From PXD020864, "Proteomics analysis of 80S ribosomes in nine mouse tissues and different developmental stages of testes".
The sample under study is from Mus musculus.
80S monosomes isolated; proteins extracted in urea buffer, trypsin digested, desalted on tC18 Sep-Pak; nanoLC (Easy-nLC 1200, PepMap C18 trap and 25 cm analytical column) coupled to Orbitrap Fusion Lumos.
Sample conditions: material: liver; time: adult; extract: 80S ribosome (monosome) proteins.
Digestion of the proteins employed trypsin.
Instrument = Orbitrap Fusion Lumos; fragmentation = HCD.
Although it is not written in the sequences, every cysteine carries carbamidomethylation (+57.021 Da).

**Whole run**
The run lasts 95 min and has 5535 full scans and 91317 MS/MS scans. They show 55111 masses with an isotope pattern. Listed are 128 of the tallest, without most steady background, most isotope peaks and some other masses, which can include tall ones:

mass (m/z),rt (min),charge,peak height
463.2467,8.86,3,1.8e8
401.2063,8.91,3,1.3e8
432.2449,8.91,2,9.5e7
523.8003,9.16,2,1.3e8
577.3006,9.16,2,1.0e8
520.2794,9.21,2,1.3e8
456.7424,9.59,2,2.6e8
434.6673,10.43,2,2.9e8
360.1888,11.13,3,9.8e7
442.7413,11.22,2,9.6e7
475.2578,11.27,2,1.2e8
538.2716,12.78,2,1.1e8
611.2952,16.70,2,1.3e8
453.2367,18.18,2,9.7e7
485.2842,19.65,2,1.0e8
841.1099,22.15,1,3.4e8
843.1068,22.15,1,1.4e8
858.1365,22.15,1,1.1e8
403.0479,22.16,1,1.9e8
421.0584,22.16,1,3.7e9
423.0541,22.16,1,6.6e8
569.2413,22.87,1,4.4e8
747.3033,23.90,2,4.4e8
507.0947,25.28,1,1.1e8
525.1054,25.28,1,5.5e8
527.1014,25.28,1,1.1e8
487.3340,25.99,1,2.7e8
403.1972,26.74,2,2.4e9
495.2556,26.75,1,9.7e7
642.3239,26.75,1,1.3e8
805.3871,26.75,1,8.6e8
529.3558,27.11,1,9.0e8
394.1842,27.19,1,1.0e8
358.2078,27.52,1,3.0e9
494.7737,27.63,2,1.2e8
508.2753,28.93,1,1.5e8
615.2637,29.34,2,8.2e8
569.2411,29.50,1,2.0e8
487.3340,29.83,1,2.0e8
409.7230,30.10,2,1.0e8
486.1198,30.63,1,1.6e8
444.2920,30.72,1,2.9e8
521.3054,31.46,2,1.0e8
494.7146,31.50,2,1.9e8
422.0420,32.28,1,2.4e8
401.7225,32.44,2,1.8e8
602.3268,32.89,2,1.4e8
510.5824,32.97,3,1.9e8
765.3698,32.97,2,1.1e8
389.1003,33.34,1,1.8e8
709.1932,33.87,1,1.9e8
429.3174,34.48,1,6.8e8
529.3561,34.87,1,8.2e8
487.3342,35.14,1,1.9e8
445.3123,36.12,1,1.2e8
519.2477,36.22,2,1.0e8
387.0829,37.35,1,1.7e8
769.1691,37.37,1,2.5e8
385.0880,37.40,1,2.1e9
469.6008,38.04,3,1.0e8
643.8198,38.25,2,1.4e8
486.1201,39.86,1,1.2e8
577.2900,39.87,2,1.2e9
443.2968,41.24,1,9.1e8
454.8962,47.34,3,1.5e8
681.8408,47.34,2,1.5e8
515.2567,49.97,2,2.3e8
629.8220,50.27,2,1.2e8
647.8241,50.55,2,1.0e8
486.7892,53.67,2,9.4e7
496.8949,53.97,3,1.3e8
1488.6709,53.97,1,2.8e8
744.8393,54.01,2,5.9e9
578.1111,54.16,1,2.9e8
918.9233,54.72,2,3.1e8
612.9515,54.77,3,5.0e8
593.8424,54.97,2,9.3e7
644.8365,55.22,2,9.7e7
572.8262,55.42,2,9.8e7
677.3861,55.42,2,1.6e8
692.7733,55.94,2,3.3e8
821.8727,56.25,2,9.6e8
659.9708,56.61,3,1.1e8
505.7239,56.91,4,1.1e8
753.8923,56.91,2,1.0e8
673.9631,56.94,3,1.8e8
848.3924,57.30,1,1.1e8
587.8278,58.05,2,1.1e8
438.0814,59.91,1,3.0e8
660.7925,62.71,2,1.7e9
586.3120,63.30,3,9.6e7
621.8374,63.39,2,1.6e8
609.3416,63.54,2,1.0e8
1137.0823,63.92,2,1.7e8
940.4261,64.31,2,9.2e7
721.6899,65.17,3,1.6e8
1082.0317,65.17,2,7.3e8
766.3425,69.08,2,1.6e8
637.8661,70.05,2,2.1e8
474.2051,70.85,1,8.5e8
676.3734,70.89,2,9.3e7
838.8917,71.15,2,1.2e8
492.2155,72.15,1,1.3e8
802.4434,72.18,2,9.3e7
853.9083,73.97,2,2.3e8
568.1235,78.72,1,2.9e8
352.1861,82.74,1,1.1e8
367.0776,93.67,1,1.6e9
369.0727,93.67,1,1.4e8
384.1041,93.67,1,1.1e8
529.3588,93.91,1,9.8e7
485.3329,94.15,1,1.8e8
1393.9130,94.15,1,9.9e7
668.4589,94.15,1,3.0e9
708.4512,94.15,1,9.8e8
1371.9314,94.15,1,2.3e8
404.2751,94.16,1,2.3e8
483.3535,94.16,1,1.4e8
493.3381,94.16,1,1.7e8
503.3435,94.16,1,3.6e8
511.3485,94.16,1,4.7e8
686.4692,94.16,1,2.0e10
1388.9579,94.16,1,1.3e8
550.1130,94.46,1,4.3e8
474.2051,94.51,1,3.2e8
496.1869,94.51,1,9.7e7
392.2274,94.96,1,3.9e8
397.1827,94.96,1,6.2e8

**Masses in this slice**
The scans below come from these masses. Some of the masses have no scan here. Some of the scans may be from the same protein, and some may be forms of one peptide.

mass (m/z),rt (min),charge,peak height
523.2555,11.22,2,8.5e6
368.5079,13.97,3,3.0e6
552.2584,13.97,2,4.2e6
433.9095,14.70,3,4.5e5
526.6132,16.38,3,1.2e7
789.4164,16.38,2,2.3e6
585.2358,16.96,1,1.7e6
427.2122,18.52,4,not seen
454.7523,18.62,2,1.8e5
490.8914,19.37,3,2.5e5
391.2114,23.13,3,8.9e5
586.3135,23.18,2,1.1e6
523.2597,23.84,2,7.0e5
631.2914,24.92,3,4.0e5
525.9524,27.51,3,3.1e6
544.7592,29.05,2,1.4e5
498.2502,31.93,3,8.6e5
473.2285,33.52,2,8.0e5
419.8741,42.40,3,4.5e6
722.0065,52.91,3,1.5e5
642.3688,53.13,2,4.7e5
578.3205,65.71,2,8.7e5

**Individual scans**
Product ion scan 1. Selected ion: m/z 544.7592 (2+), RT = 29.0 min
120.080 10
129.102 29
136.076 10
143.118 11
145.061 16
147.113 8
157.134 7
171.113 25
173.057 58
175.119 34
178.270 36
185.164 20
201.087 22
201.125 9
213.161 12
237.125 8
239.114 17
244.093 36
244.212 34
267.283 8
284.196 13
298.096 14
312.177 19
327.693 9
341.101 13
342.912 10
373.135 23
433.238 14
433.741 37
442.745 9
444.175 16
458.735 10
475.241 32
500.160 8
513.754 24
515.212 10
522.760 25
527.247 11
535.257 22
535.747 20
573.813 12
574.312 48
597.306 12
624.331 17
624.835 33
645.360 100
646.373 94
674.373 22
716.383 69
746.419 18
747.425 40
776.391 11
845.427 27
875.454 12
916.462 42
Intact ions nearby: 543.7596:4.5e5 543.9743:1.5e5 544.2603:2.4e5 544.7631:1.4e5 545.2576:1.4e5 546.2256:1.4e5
Best candidate: (carb)-EAEAAVYHR (prob. 0.90)
Peaks accounted for: 136.076 = imm(Y); 145.061 = a1; 173.057 = b1; 175.119 = y1; 244.093 = b2; 312.177 = y2; 373.135 = b3; 444.175 = b4; 458.735 = y8 2+; 475.241 = y3; 515.212 = b5; 574.312 = y4; 716.383 = y6; 845.427 = y7; 916.462 = y8

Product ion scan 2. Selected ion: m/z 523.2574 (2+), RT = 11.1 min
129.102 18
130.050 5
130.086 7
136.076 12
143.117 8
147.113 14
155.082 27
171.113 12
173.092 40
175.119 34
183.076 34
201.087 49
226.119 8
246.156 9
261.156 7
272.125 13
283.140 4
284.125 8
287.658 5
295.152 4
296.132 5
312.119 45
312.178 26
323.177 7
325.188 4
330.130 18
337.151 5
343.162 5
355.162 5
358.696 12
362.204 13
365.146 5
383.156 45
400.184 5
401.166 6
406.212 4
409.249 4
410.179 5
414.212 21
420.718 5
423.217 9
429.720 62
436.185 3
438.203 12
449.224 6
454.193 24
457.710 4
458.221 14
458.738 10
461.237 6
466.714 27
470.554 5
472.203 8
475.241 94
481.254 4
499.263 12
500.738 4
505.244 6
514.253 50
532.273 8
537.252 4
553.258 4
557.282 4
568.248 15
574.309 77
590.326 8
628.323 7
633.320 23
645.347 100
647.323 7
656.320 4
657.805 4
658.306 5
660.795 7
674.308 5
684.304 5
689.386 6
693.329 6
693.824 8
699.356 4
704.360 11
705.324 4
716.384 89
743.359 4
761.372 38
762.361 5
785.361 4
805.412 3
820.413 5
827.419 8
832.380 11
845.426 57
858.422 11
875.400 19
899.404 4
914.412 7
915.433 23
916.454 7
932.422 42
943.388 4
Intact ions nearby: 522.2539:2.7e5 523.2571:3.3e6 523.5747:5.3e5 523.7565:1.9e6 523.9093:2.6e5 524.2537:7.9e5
Compared with scan 1, this peptide measures about 43.00 Da lighter. The peaks in common include scan 1's y1, y2, y3, y4, y6, y7 and y8 2+. Shifted by that mass: that scan's b2 to 201.087, b3 to 330.130, b4 to 401.166, b5 to 472.203.
Best candidate: EAEAAVYHR (prob. 0.99)
Peaks accounted for: 136.076 = imm(Y); 143.117 = int. AV-CO; 171.113 = int. AV; 173.092 = a2; 175.119 = y1; 183.076 = b2-H2O; 201.087 = b2; 272.125 = int. AEA; 287.658 = y4 2+; 295.152 = y2-NH3; 312.119 = b3-H2O; 312.178 = y2; 323.177 = y5 2+; 330.130 = b3; 343.162 = int. AEAA; 358.696 = y6 2+; 383.156 = b4-H2O; 401.166 = b4; 414.212 = y7-H2O 2+; 423.217 = y7 2+; 454.193 = b5-H2O; 458.738 = y8 2+; 472.203 = b5; 475.241 = y3; 514.253 = prec-H2O 2+; 553.258 = b6-H2O; 557.282 = y4-NH3; 574.309 = y4; 628.323 = y5-NH3; 645.347 = y5; 699.356 = y6-NH3; 716.384 = y6; 827.419 = y7-H2O; 845.426 = y7

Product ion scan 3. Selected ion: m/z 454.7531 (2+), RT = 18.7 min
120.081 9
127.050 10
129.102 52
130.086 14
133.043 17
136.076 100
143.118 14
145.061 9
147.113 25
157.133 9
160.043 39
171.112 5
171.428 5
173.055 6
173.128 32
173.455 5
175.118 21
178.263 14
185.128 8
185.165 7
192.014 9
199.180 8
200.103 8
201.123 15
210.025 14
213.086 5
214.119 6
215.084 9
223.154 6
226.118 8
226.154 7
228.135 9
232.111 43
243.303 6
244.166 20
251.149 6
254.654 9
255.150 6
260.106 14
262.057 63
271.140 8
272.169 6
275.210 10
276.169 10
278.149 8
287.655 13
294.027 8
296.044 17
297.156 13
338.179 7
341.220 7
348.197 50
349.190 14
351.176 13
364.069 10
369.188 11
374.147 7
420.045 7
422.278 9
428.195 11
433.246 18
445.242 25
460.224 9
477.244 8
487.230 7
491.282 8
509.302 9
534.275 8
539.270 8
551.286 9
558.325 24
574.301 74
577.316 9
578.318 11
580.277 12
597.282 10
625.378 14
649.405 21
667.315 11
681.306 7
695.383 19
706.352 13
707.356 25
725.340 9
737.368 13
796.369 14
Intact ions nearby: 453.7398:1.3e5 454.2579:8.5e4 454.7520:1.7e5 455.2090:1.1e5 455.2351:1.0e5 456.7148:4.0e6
Best candidate: CVNLFKK (prob. 0.90)
Peaks accounted for: 120.081 = imm(F); 129.102 = y1-H2O; 130.086 = y1-NH3; 133.043 = a1; 147.113 = y1; 232.111 = a2; 260.106 = b2; 275.210 = y2; 374.147 = b3; 422.278 = y3; 487.230 = b4; 649.405 = y5

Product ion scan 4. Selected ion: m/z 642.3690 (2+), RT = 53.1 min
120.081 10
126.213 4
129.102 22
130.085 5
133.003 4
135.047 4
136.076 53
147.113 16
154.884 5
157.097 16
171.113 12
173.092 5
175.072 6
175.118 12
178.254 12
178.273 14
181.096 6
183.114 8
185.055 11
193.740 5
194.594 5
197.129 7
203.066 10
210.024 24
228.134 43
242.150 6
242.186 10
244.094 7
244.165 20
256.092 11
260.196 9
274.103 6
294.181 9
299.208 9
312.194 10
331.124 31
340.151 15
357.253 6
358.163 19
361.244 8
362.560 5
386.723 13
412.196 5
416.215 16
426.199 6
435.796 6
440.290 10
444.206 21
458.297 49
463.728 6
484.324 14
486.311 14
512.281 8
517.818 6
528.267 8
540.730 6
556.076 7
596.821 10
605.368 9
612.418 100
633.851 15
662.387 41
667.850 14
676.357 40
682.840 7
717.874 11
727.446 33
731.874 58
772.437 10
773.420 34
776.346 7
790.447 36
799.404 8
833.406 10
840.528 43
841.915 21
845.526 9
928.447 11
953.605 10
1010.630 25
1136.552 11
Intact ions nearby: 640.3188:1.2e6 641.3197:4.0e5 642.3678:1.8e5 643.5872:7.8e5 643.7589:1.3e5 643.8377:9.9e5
Best candidate: DSAGLLDPVLRK (prob. 0.98)
Peaks accounted for: 129.102 = y1-H2O; 130.085 = y1-NH3; 147.113 = y1; 175.072 = a2; 185.055 = b2-H2O; 203.066 = b2; 242.150 = int. AGL; 256.092 = b3-H2O; 274.103 = b3; 331.124 = b4; 416.215 = a5; 426.199 = b5-H2O; 444.206 = b5; 612.418 = y5; 633.851 = prec-NH3 2+; 727.446 = y6; 840.528 = y7; 953.605 = y8; 1010.630 = y9

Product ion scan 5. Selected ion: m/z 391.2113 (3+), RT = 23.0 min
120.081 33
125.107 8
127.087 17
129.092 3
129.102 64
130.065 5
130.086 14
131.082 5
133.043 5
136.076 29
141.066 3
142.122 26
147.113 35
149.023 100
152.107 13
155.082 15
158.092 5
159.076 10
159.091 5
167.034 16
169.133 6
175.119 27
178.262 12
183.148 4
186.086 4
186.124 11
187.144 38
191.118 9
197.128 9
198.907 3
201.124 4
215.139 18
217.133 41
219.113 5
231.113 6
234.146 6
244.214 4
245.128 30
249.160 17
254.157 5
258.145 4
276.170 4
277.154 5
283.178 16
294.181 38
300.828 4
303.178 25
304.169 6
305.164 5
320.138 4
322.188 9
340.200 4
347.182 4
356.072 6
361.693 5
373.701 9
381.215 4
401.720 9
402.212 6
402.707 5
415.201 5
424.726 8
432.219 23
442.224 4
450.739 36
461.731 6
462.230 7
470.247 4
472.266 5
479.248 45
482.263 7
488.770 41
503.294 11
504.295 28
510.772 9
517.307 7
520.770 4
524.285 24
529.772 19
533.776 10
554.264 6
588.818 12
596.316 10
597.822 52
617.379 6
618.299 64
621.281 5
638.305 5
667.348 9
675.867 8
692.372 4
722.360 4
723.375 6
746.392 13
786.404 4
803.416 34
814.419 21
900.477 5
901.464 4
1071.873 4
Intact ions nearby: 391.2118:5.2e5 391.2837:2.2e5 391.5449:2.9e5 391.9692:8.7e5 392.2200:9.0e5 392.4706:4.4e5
Best candidate: LTGPGKWEGAR (prob. 0.99)
Peaks accounted for: 158.092 = y1-NH3; 159.091 = imm(W); 175.119 = y1; 187.144 = a2; 197.128 = b2-H2O; 215.139 = b2; 283.178 = int. PGK; 300.828 = y8 3+; 303.178 = y3; 340.200 = int. GPGK; 373.701 = y6 2+; 402.212 = y7 2+; 432.219 = y4; 442.224 = y8-NH3 2+; 450.739 = y8 2+; 470.247 = y9-H2O 2+; 479.248 = y9 2+; 520.770 = y10-H2O 2+; 529.772 = y10 2+; 618.299 = y5; 723.375 = b7-NH3; 746.392 = y6; 803.416 = y7

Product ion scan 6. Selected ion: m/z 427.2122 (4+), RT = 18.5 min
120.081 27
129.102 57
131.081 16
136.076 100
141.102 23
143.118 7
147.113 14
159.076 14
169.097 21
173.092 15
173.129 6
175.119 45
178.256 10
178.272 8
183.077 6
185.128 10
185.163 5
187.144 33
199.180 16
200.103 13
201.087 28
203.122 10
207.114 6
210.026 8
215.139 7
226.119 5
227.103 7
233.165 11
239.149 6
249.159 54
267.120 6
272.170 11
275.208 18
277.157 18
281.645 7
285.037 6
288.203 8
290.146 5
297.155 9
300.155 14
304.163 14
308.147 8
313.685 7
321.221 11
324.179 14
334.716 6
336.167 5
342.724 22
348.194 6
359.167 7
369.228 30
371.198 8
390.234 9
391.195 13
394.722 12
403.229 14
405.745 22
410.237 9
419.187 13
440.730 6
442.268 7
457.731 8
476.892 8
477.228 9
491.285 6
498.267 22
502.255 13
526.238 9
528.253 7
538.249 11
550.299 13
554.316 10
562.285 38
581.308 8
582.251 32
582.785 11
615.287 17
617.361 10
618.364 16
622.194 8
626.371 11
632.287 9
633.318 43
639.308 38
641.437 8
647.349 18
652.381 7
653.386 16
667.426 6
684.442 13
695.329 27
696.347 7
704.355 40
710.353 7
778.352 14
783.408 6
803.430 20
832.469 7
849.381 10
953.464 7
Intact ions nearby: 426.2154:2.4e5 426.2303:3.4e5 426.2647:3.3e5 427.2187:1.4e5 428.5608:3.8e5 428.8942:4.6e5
Best candidate: LFQKNPEAYSHSER (prob. 0.99)
Peaks accounted for: 120.081 = imm(F); 136.076 = imm(Y); 175.119 = y1; 233.165 = a2; 304.163 = y2; 308.147 = y5 2+; 359.167 = y9 3+; 391.195 = y3; 528.253 = y4; 538.249 = y9 2+; 615.287 = y5; 778.352 = y6; 849.381 = y7

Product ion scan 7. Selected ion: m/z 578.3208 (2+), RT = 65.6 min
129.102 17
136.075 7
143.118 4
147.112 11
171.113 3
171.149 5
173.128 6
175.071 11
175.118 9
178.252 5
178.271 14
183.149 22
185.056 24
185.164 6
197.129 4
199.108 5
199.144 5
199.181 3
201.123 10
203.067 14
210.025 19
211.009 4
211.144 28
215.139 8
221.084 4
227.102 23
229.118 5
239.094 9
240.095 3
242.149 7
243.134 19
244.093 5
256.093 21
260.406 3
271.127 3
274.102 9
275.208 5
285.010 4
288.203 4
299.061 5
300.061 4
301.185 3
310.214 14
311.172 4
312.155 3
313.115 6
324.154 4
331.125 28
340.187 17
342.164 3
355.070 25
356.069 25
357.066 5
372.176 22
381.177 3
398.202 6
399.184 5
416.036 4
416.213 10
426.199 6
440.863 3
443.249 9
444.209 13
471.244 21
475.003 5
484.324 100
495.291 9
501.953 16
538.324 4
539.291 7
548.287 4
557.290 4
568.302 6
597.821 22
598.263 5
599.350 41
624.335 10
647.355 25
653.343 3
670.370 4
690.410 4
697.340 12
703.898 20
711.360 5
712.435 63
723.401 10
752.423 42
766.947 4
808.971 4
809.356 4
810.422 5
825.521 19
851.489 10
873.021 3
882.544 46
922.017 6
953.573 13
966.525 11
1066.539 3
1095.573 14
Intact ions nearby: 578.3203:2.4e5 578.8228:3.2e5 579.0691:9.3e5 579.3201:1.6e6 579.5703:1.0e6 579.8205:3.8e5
Against scan 4, this peptide measures about 128.10 Da lighter. The peaks in common include scan 4's b2, b3, b4 and b5. Shifted by that mass: that scan's y5 to 484.324 (y4 here), y6 to 599.350 (y5 here), y7 to 712.435 (y6 here), y8 to 825.521 (y7 here), y9 to 882.544 (y8 here).
Best candidate: DSAGLLDPVLR (prob. 0.99)
Peaks accounted for: 175.071 = a2; 175.118 = y1; 185.056 = b2-H2O; 203.067 = b2; 242.149 = int. AGL; 256.093 = b3-H2O; 274.102 = b3; 288.203 = y2; 310.214 = int. PVL; 312.155 = int. DPV; 313.115 = b4-H2O; 331.125 = b4; 416.213 = a5; 426.199 = b5-H2O; 444.209 = b5; 484.324 = y4; 539.291 = b6-H2O; 557.290 = b6; 599.350 = y5; 712.435 = y6; 825.521 = y7; 882.544 = y8; 953.573 = y9
Likely interfering peptide: IEEVPELPLVVEDKVEGYKK/4 at m/z 579.07, with 147.112 = y1; 243.134 = b2; 275.208 = y2; 372.176 = b3; 471.244 = b4; 495.291 = y4; 624.335 = y5; 697.340 = b6; 723.401 = y6; 810.422 = b7; 966.525 = y8; 1095.573 = y9

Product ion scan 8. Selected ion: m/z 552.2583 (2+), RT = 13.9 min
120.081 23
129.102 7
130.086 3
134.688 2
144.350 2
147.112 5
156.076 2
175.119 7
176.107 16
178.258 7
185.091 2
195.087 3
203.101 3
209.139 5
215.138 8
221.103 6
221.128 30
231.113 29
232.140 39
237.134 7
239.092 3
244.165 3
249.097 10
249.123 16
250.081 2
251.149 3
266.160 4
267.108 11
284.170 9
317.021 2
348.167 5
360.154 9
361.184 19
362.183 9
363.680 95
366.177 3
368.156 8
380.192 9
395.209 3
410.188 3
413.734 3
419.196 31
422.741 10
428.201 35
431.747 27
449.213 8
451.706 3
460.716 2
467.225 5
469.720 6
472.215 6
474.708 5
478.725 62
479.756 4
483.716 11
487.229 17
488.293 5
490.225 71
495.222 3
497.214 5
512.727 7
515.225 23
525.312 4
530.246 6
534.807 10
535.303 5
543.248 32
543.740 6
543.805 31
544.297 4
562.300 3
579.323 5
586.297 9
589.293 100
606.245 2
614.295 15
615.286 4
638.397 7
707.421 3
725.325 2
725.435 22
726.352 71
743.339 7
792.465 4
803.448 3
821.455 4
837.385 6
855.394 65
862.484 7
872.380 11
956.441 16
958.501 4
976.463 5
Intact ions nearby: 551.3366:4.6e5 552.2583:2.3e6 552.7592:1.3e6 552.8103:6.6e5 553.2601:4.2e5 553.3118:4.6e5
Best candidate: FTEHVEEGR (prob. 0.99)
Peaks accounted for: 120.081 = imm(F); 175.119 = y1; 209.139 = int. HV-CO; 221.128 = a2; 231.113 = b2-H2O; 232.140 = y2; 237.134 = int. HV; 249.097 = int. EH-H2O; 249.123 = b2; 267.108 = int. EH; 348.167 = int. EHV-H2O; 360.154 = b3-H2O; 361.184 = y3; 363.680 = y6 2+; 366.177 = int. EHV; 368.156 = int. TEH; 419.196 = y7-H2O 2+; 428.201 = y7 2+; 467.225 = int. TEHV; 469.720 = y8-H2O 2+; 472.215 = y4-H2O; 478.725 = y8 2+; 487.229 = a4; 490.225 = y4; 495.222 = int. EHVE; 497.214 = b4-H2O; 515.225 = b4; 543.248 = prec-H2O 2+; 543.740 = prec-NH3 2+; 586.297 = a5; 589.293 = y5; 614.295 = b5; 725.325 = b6-H2O; 726.352 = y6; 743.339 = b6; 837.385 = y7-H2O; 855.394 = y7; 872.380 = b7; 956.441 = y8

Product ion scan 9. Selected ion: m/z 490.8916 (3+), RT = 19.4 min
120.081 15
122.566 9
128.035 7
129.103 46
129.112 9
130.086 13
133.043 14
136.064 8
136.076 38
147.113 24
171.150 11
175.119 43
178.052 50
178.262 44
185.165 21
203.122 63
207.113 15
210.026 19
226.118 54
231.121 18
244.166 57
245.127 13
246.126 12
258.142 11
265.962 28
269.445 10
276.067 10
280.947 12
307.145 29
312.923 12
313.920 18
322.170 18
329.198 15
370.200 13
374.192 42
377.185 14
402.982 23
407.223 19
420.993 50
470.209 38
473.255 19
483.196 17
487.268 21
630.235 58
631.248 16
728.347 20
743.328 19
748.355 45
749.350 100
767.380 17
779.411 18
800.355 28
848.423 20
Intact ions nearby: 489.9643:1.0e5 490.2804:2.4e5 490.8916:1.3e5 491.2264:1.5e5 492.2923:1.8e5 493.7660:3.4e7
Best candidate: NKHSGFGLCYCK (prob. 0.99)
Peaks accounted for: 120.081 = imm(F); 129.103 = y1-H2O; 130.086 = y1-NH3; 133.043 = imm(C(cam)); 136.076 = imm(Y); 147.113 = y1; 226.118 = b2-NH3; 307.145 = y2; 470.209 = y3; 630.235 = y4; 728.347 = b7; 743.328 = y5; 800.355 = y6

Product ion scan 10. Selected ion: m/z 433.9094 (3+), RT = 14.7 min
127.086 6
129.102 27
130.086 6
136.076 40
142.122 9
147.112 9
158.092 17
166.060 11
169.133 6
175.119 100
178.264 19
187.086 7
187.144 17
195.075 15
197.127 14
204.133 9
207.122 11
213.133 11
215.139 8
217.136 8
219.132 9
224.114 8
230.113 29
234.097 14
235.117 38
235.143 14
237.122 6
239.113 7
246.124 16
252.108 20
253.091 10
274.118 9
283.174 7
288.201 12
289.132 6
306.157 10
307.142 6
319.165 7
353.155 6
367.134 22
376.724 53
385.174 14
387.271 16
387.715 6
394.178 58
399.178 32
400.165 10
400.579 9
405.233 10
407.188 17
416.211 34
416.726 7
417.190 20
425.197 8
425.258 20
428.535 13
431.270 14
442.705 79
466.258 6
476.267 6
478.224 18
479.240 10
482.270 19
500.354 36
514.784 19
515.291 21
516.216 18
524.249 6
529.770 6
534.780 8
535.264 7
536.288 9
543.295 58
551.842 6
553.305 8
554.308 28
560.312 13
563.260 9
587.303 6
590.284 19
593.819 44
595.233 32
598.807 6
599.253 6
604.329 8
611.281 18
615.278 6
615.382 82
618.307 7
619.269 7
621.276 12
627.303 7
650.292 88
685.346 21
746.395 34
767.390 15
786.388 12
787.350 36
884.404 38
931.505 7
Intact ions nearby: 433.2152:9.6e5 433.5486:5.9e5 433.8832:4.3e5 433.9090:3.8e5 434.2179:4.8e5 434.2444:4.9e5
Relative to scan 5, this peptide measures about 128.09 Da heavier. Shared peaks include that scan's b2. Moved by the same mass, divided by the ion's charge: scan 5's y3 to 431.270 (y4 here), y4 to 560.312 (y5 here), y5 to 746.395 (y6 here), y7 to 931.505 (y8 here), y7 2+ to 466.258 (y8 2+ here).
Best candidate: LTGPGKWEGARK (prob. 0.90)
Peaks accounted for: 129.102 = y1-H2O; 130.086 = y1-NH3; 147.112 = y1; 187.144 = a2; 197.127 = b2-H2O; 215.139 = b2; 431.270 = y4; 466.258 = y8 2+; 514.784 = y9 2+; 534.780 = y10-NH3 2+; 543.295 = y10 2+; 560.312 = y5; 593.819 = y11 2+; 746.395 = y6; 931.505 = y8
Likely interfering peptide: HTNYTMEHIR/3 at m/z 434.54, with 175.119 = y1; 239.113 = b2; 288.201 = y2; 353.155 = b3; 425.258 = y3; 516.216 = b4; 685.346 = y5; 786.388 = y6

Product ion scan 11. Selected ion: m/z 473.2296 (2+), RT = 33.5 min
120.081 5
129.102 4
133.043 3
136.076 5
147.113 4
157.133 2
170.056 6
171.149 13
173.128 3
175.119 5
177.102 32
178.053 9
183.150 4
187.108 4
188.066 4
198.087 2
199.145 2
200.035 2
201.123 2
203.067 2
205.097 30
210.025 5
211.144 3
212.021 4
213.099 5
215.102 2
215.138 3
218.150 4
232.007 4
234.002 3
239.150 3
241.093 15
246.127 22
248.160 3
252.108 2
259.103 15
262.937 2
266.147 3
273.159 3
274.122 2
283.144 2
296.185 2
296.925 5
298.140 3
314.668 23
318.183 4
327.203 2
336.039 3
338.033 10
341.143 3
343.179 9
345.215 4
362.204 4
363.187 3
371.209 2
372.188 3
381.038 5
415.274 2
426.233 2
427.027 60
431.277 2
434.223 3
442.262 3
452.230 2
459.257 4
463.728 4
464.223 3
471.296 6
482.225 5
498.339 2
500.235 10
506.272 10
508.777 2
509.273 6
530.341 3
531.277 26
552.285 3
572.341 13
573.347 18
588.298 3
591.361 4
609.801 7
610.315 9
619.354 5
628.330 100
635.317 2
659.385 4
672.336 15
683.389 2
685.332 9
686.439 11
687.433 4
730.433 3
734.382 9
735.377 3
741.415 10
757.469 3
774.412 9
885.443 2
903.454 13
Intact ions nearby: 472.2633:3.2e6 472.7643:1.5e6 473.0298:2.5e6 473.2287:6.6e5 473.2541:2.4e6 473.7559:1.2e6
Best candidate: CIYFNTK (prob. 0.90)
Peaks accounted for: 120.081 = imm(F); 129.102 = y1-H2O; 133.043 = a1; 136.076 = imm(Y); 147.113 = y1; 246.127 = a2; 248.160 = y2; 274.122 = b2; 362.204 = y3; 464.223 = prec-H2O 2+; 509.273 = y4; 672.336 = y5
Likely interfering peptide: GFLPPASEK/2 at m/z 473.25, with 205.097 = b2; 318.183 = b3; 363.187 = y3; 434.223 = y4; 531.277 = y5; 628.330 = y6; 741.415 = y7

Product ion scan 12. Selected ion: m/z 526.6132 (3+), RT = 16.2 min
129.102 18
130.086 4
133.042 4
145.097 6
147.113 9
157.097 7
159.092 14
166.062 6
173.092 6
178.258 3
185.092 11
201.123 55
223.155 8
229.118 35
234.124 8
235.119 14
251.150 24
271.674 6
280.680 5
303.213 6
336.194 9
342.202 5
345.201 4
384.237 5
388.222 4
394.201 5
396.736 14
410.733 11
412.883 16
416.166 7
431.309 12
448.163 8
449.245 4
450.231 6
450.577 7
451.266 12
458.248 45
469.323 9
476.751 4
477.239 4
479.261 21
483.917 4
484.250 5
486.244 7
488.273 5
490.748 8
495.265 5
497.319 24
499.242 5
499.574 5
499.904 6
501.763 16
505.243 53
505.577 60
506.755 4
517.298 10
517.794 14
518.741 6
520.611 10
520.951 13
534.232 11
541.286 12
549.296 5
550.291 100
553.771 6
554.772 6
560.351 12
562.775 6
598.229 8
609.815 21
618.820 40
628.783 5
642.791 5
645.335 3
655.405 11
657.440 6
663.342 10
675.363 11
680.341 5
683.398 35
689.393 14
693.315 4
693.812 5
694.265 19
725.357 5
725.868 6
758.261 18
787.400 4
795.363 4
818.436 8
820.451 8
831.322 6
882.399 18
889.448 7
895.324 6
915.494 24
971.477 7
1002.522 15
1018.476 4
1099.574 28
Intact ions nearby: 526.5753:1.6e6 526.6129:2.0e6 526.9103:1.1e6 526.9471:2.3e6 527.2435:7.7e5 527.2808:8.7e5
Best candidate: DLLHPSPEEEKRK (prob. 0.99)
Peaks accounted for: 129.102 = y1-H2O; 130.086 = y1-NH3; 147.113 = y1; 157.097 = int. PS-CO; 185.092 = int. PS; 201.123 = a2; 223.155 = int. LH-CO; 229.118 = b2; 235.119 = int. HP; 251.150 = int. LH; 271.674 = y4-H2O 2+; 280.680 = y4 2+; 303.213 = y2; 336.194 = y5-H2O 2+; 342.202 = b3; 345.201 = y5 2+; 412.883 = y10 3+; 431.309 = y3; 449.245 = y7-H2O 2+; 450.577 = y11 3+; 451.266 = a4; 458.248 = y7 2+; 479.261 = b4; 488.273 = y12 3+; 501.763 = y8 2+; 520.611 = prec-H2O 3+; 541.286 = y9-H2O 2+; 550.291 = y9 2+; 560.351 = y4; 609.815 = y10-H2O 2+; 618.820 = y10 2+; 645.335 = b6-H2O; 663.342 = b6; 675.363 = y11 2+; 689.393 = y5; 818.436 = y6; 889.448 = b8; 915.494 = y7; 1002.522 = y8; 1018.476 = b9; 1099.574 = y9
Likely interfering peptide: RAVGIWHCGSCM(ox)K/3 at m/z 526.57, with 384.237 = b4; 497.319 = b5; 598.229 = y5; 683.398 = b6; 758.261 = y6; 895.324 = y7

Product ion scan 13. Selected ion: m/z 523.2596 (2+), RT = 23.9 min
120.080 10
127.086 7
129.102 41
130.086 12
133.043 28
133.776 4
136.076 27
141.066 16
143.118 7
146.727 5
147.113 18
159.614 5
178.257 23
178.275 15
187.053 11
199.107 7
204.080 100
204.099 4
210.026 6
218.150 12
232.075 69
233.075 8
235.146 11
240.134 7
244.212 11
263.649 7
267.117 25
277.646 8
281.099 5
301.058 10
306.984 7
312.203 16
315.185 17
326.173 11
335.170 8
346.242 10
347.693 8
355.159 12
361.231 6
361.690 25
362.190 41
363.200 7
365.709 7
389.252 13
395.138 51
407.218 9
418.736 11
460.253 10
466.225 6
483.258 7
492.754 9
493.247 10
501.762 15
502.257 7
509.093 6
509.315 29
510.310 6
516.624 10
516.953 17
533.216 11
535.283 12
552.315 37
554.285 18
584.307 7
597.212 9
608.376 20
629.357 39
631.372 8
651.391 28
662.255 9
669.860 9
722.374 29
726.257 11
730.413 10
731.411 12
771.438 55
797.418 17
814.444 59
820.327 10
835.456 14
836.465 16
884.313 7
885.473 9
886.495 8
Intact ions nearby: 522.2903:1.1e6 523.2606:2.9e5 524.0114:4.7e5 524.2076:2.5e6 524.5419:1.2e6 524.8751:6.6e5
Best candidate: CAYVYK(carb)AK (prob. 0.90)
Peaks accounted for: 129.102 = y1-H2O; 130.086 = y1-NH3; 133.043 = a1; 136.076 = imm(Y); 147.113 = y1; 204.080 = a2; 218.150 = y2; 232.075 = b2; 389.252 = y3; 395.138 = b3; 535.283 = y4-NH3; 552.315 = y4; 797.418 = y6-NH3; 814.444 = y6; 885.473 = y7

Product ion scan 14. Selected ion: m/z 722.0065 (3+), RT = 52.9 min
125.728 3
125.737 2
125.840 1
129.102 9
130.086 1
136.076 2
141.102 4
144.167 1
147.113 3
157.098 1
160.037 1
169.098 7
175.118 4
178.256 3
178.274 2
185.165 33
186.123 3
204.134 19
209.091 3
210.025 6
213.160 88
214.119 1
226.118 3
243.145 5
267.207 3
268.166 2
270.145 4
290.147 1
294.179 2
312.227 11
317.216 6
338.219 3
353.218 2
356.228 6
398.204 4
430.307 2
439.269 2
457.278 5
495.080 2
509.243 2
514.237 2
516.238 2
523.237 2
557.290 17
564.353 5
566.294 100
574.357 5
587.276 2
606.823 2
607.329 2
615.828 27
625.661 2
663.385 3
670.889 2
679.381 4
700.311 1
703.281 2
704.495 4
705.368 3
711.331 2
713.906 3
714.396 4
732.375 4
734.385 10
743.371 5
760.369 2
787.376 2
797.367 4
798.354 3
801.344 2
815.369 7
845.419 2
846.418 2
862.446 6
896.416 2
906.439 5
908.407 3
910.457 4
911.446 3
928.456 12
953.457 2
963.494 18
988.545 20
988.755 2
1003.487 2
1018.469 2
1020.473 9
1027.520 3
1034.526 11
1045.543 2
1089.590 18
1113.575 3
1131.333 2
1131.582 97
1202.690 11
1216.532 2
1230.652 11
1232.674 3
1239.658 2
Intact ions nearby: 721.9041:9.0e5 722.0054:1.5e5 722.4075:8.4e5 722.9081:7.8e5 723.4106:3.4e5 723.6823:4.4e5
Best candidate: KMNSWFNHVNYGVAPEDR (prob. 0.85)
Peaks accounted for: 136.076 = imm(Y); 175.118 = y1; 290.147 = y2; 514.237 = b8-H2O 2+; 516.238 = y4; 523.237 = b8 2+; 587.276 = y5; 711.331 = b11 2+; 743.371 = y7; 906.439 = y8; 908.407 = b7; 1018.469 = y17 2+; 1020.473 = y9
Likely interfering peptide: LVVPATQCGSLIGK/2 at m/z 721.90, with 147.113 = y1; 204.134 = y2; 213.160 = b2; 312.227 = b3; 317.216 = y3; 574.357 = y6; 734.385 = y7; 862.446 = y8; 963.494 = y9; 1034.526 = y10; 1131.582 = y11; 1230.652 = y12

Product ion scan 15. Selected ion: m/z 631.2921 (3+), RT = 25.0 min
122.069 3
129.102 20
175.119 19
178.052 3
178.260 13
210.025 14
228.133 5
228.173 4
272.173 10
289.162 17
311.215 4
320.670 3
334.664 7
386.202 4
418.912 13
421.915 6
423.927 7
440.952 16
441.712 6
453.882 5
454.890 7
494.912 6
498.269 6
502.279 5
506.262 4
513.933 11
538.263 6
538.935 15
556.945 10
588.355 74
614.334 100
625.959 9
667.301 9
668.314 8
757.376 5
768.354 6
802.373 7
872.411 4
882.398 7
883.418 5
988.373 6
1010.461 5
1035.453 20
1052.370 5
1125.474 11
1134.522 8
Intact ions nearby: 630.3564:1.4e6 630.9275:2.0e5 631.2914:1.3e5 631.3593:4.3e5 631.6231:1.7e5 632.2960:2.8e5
Best candidate: CKIEHVDQNTEEFSR (prob. 0.99)
Peaks accounted for: 175.119 = y1; 334.664 = b5 2+; 441.712 = b7 2+; 538.263 = y4; 667.301 = y5; 668.314 = b5; 768.354 = y6; 802.373 = y13 2+; 882.398 = b7; 1010.461 = b8; 1125.474 = y9

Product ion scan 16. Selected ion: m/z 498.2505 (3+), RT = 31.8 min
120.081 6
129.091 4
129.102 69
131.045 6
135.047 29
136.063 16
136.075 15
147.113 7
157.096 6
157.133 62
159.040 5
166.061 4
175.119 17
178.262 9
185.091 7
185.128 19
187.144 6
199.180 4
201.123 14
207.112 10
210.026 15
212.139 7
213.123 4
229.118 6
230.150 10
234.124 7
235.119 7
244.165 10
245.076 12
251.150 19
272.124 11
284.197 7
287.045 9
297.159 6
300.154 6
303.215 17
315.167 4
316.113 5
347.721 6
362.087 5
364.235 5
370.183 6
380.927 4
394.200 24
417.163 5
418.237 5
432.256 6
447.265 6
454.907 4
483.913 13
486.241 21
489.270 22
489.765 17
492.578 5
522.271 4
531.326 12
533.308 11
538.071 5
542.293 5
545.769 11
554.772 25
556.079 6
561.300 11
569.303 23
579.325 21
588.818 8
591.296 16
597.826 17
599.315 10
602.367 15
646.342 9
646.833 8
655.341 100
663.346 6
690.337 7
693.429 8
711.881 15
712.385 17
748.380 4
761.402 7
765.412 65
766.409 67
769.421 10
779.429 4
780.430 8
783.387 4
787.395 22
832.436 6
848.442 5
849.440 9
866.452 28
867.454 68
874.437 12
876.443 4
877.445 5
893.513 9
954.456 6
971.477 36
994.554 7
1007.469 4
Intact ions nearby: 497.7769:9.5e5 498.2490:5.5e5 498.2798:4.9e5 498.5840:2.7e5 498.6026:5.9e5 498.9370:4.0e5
Best candidate: (carb)-DLLHPSPEEEKR (prob. 0.80)
Peaks accounted for: 131.045 = a1; 159.040 = b1; 175.119 = y1; 272.124 = b2; 303.215 = y2; 370.183 = y9 3+; 394.200 = y6 2+; 432.256 = y3; 486.241 = y8 2+; 492.578 = prec-NH3 3+; 522.271 = b4; 545.769 = y9-H2O 2+; 554.772 = y9 2+; 561.300 = y4; 690.337 = y5; 787.395 = y6; 954.456 = y8-NH3; 971.477 = y8

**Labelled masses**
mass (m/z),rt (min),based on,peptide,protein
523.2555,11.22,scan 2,EAEAAVYHR,Pklr
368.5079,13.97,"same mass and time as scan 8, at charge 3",FTEHVEEGR,Fmo1
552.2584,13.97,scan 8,FTEHVEEGR,Fmo1
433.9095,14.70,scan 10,LTGPGKWEGARK,Fmo1
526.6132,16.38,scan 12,DLLHPSPEEEKRK,Rps27
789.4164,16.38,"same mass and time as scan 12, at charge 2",DLLHPSPEEEKRK,Rps27
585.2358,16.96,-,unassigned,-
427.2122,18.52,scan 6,LFQKNPEAYSHSER,Xylb
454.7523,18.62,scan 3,CVNLFKK,Parp4
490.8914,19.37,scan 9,NKHSGFGLCYCK,Fmo1
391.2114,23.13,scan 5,LTGPGKWEGAR,Fmo1
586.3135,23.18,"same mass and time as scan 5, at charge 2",LTGPGKWEGAR,Fmo1
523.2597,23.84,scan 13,CAYVYK(carb)AK,Rpl35a
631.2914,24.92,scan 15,CKIEHVDQNTEEFSR,Parp4
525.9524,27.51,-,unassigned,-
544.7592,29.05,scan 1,(carb)-EAEAAVYHR,Pklr
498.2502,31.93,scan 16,(carb)-DLLHPSPEEEKR (uncertain),"Rps27, if the peptide is right"
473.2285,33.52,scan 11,CIYFNTK,Fmo1
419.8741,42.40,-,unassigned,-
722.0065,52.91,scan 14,KMNSWFNHVNYGVAPEDR,Fmo1
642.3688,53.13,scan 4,DSAGLLDPVLRK,Mrpl4
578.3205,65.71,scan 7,DSAGLLDPVLR,Mrpl4

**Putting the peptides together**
- Scans 3 and 15: 2 peptides of Protein mono-ADP-ribosyltransferase PARP4 (Parp4, E9PYK3). These scans cover residues 373-387 and 503-509 of its 1969 residues.
- Scans 4 and 7: 2 peptides of Large ribosomal subunit protein uL4m (Mrpl4, Q9DCU6). These scans cover residues 39-50 of its 294 residues.
- Scans 5, 8, 9, 10, 11 and 14: 6 peptides of Flavin-containing monooxygenase 1 (Fmo1, P50285). These scans cover residues 43-51, 103-109, 259-276, 415-426 and 475-486 of its 532 residues.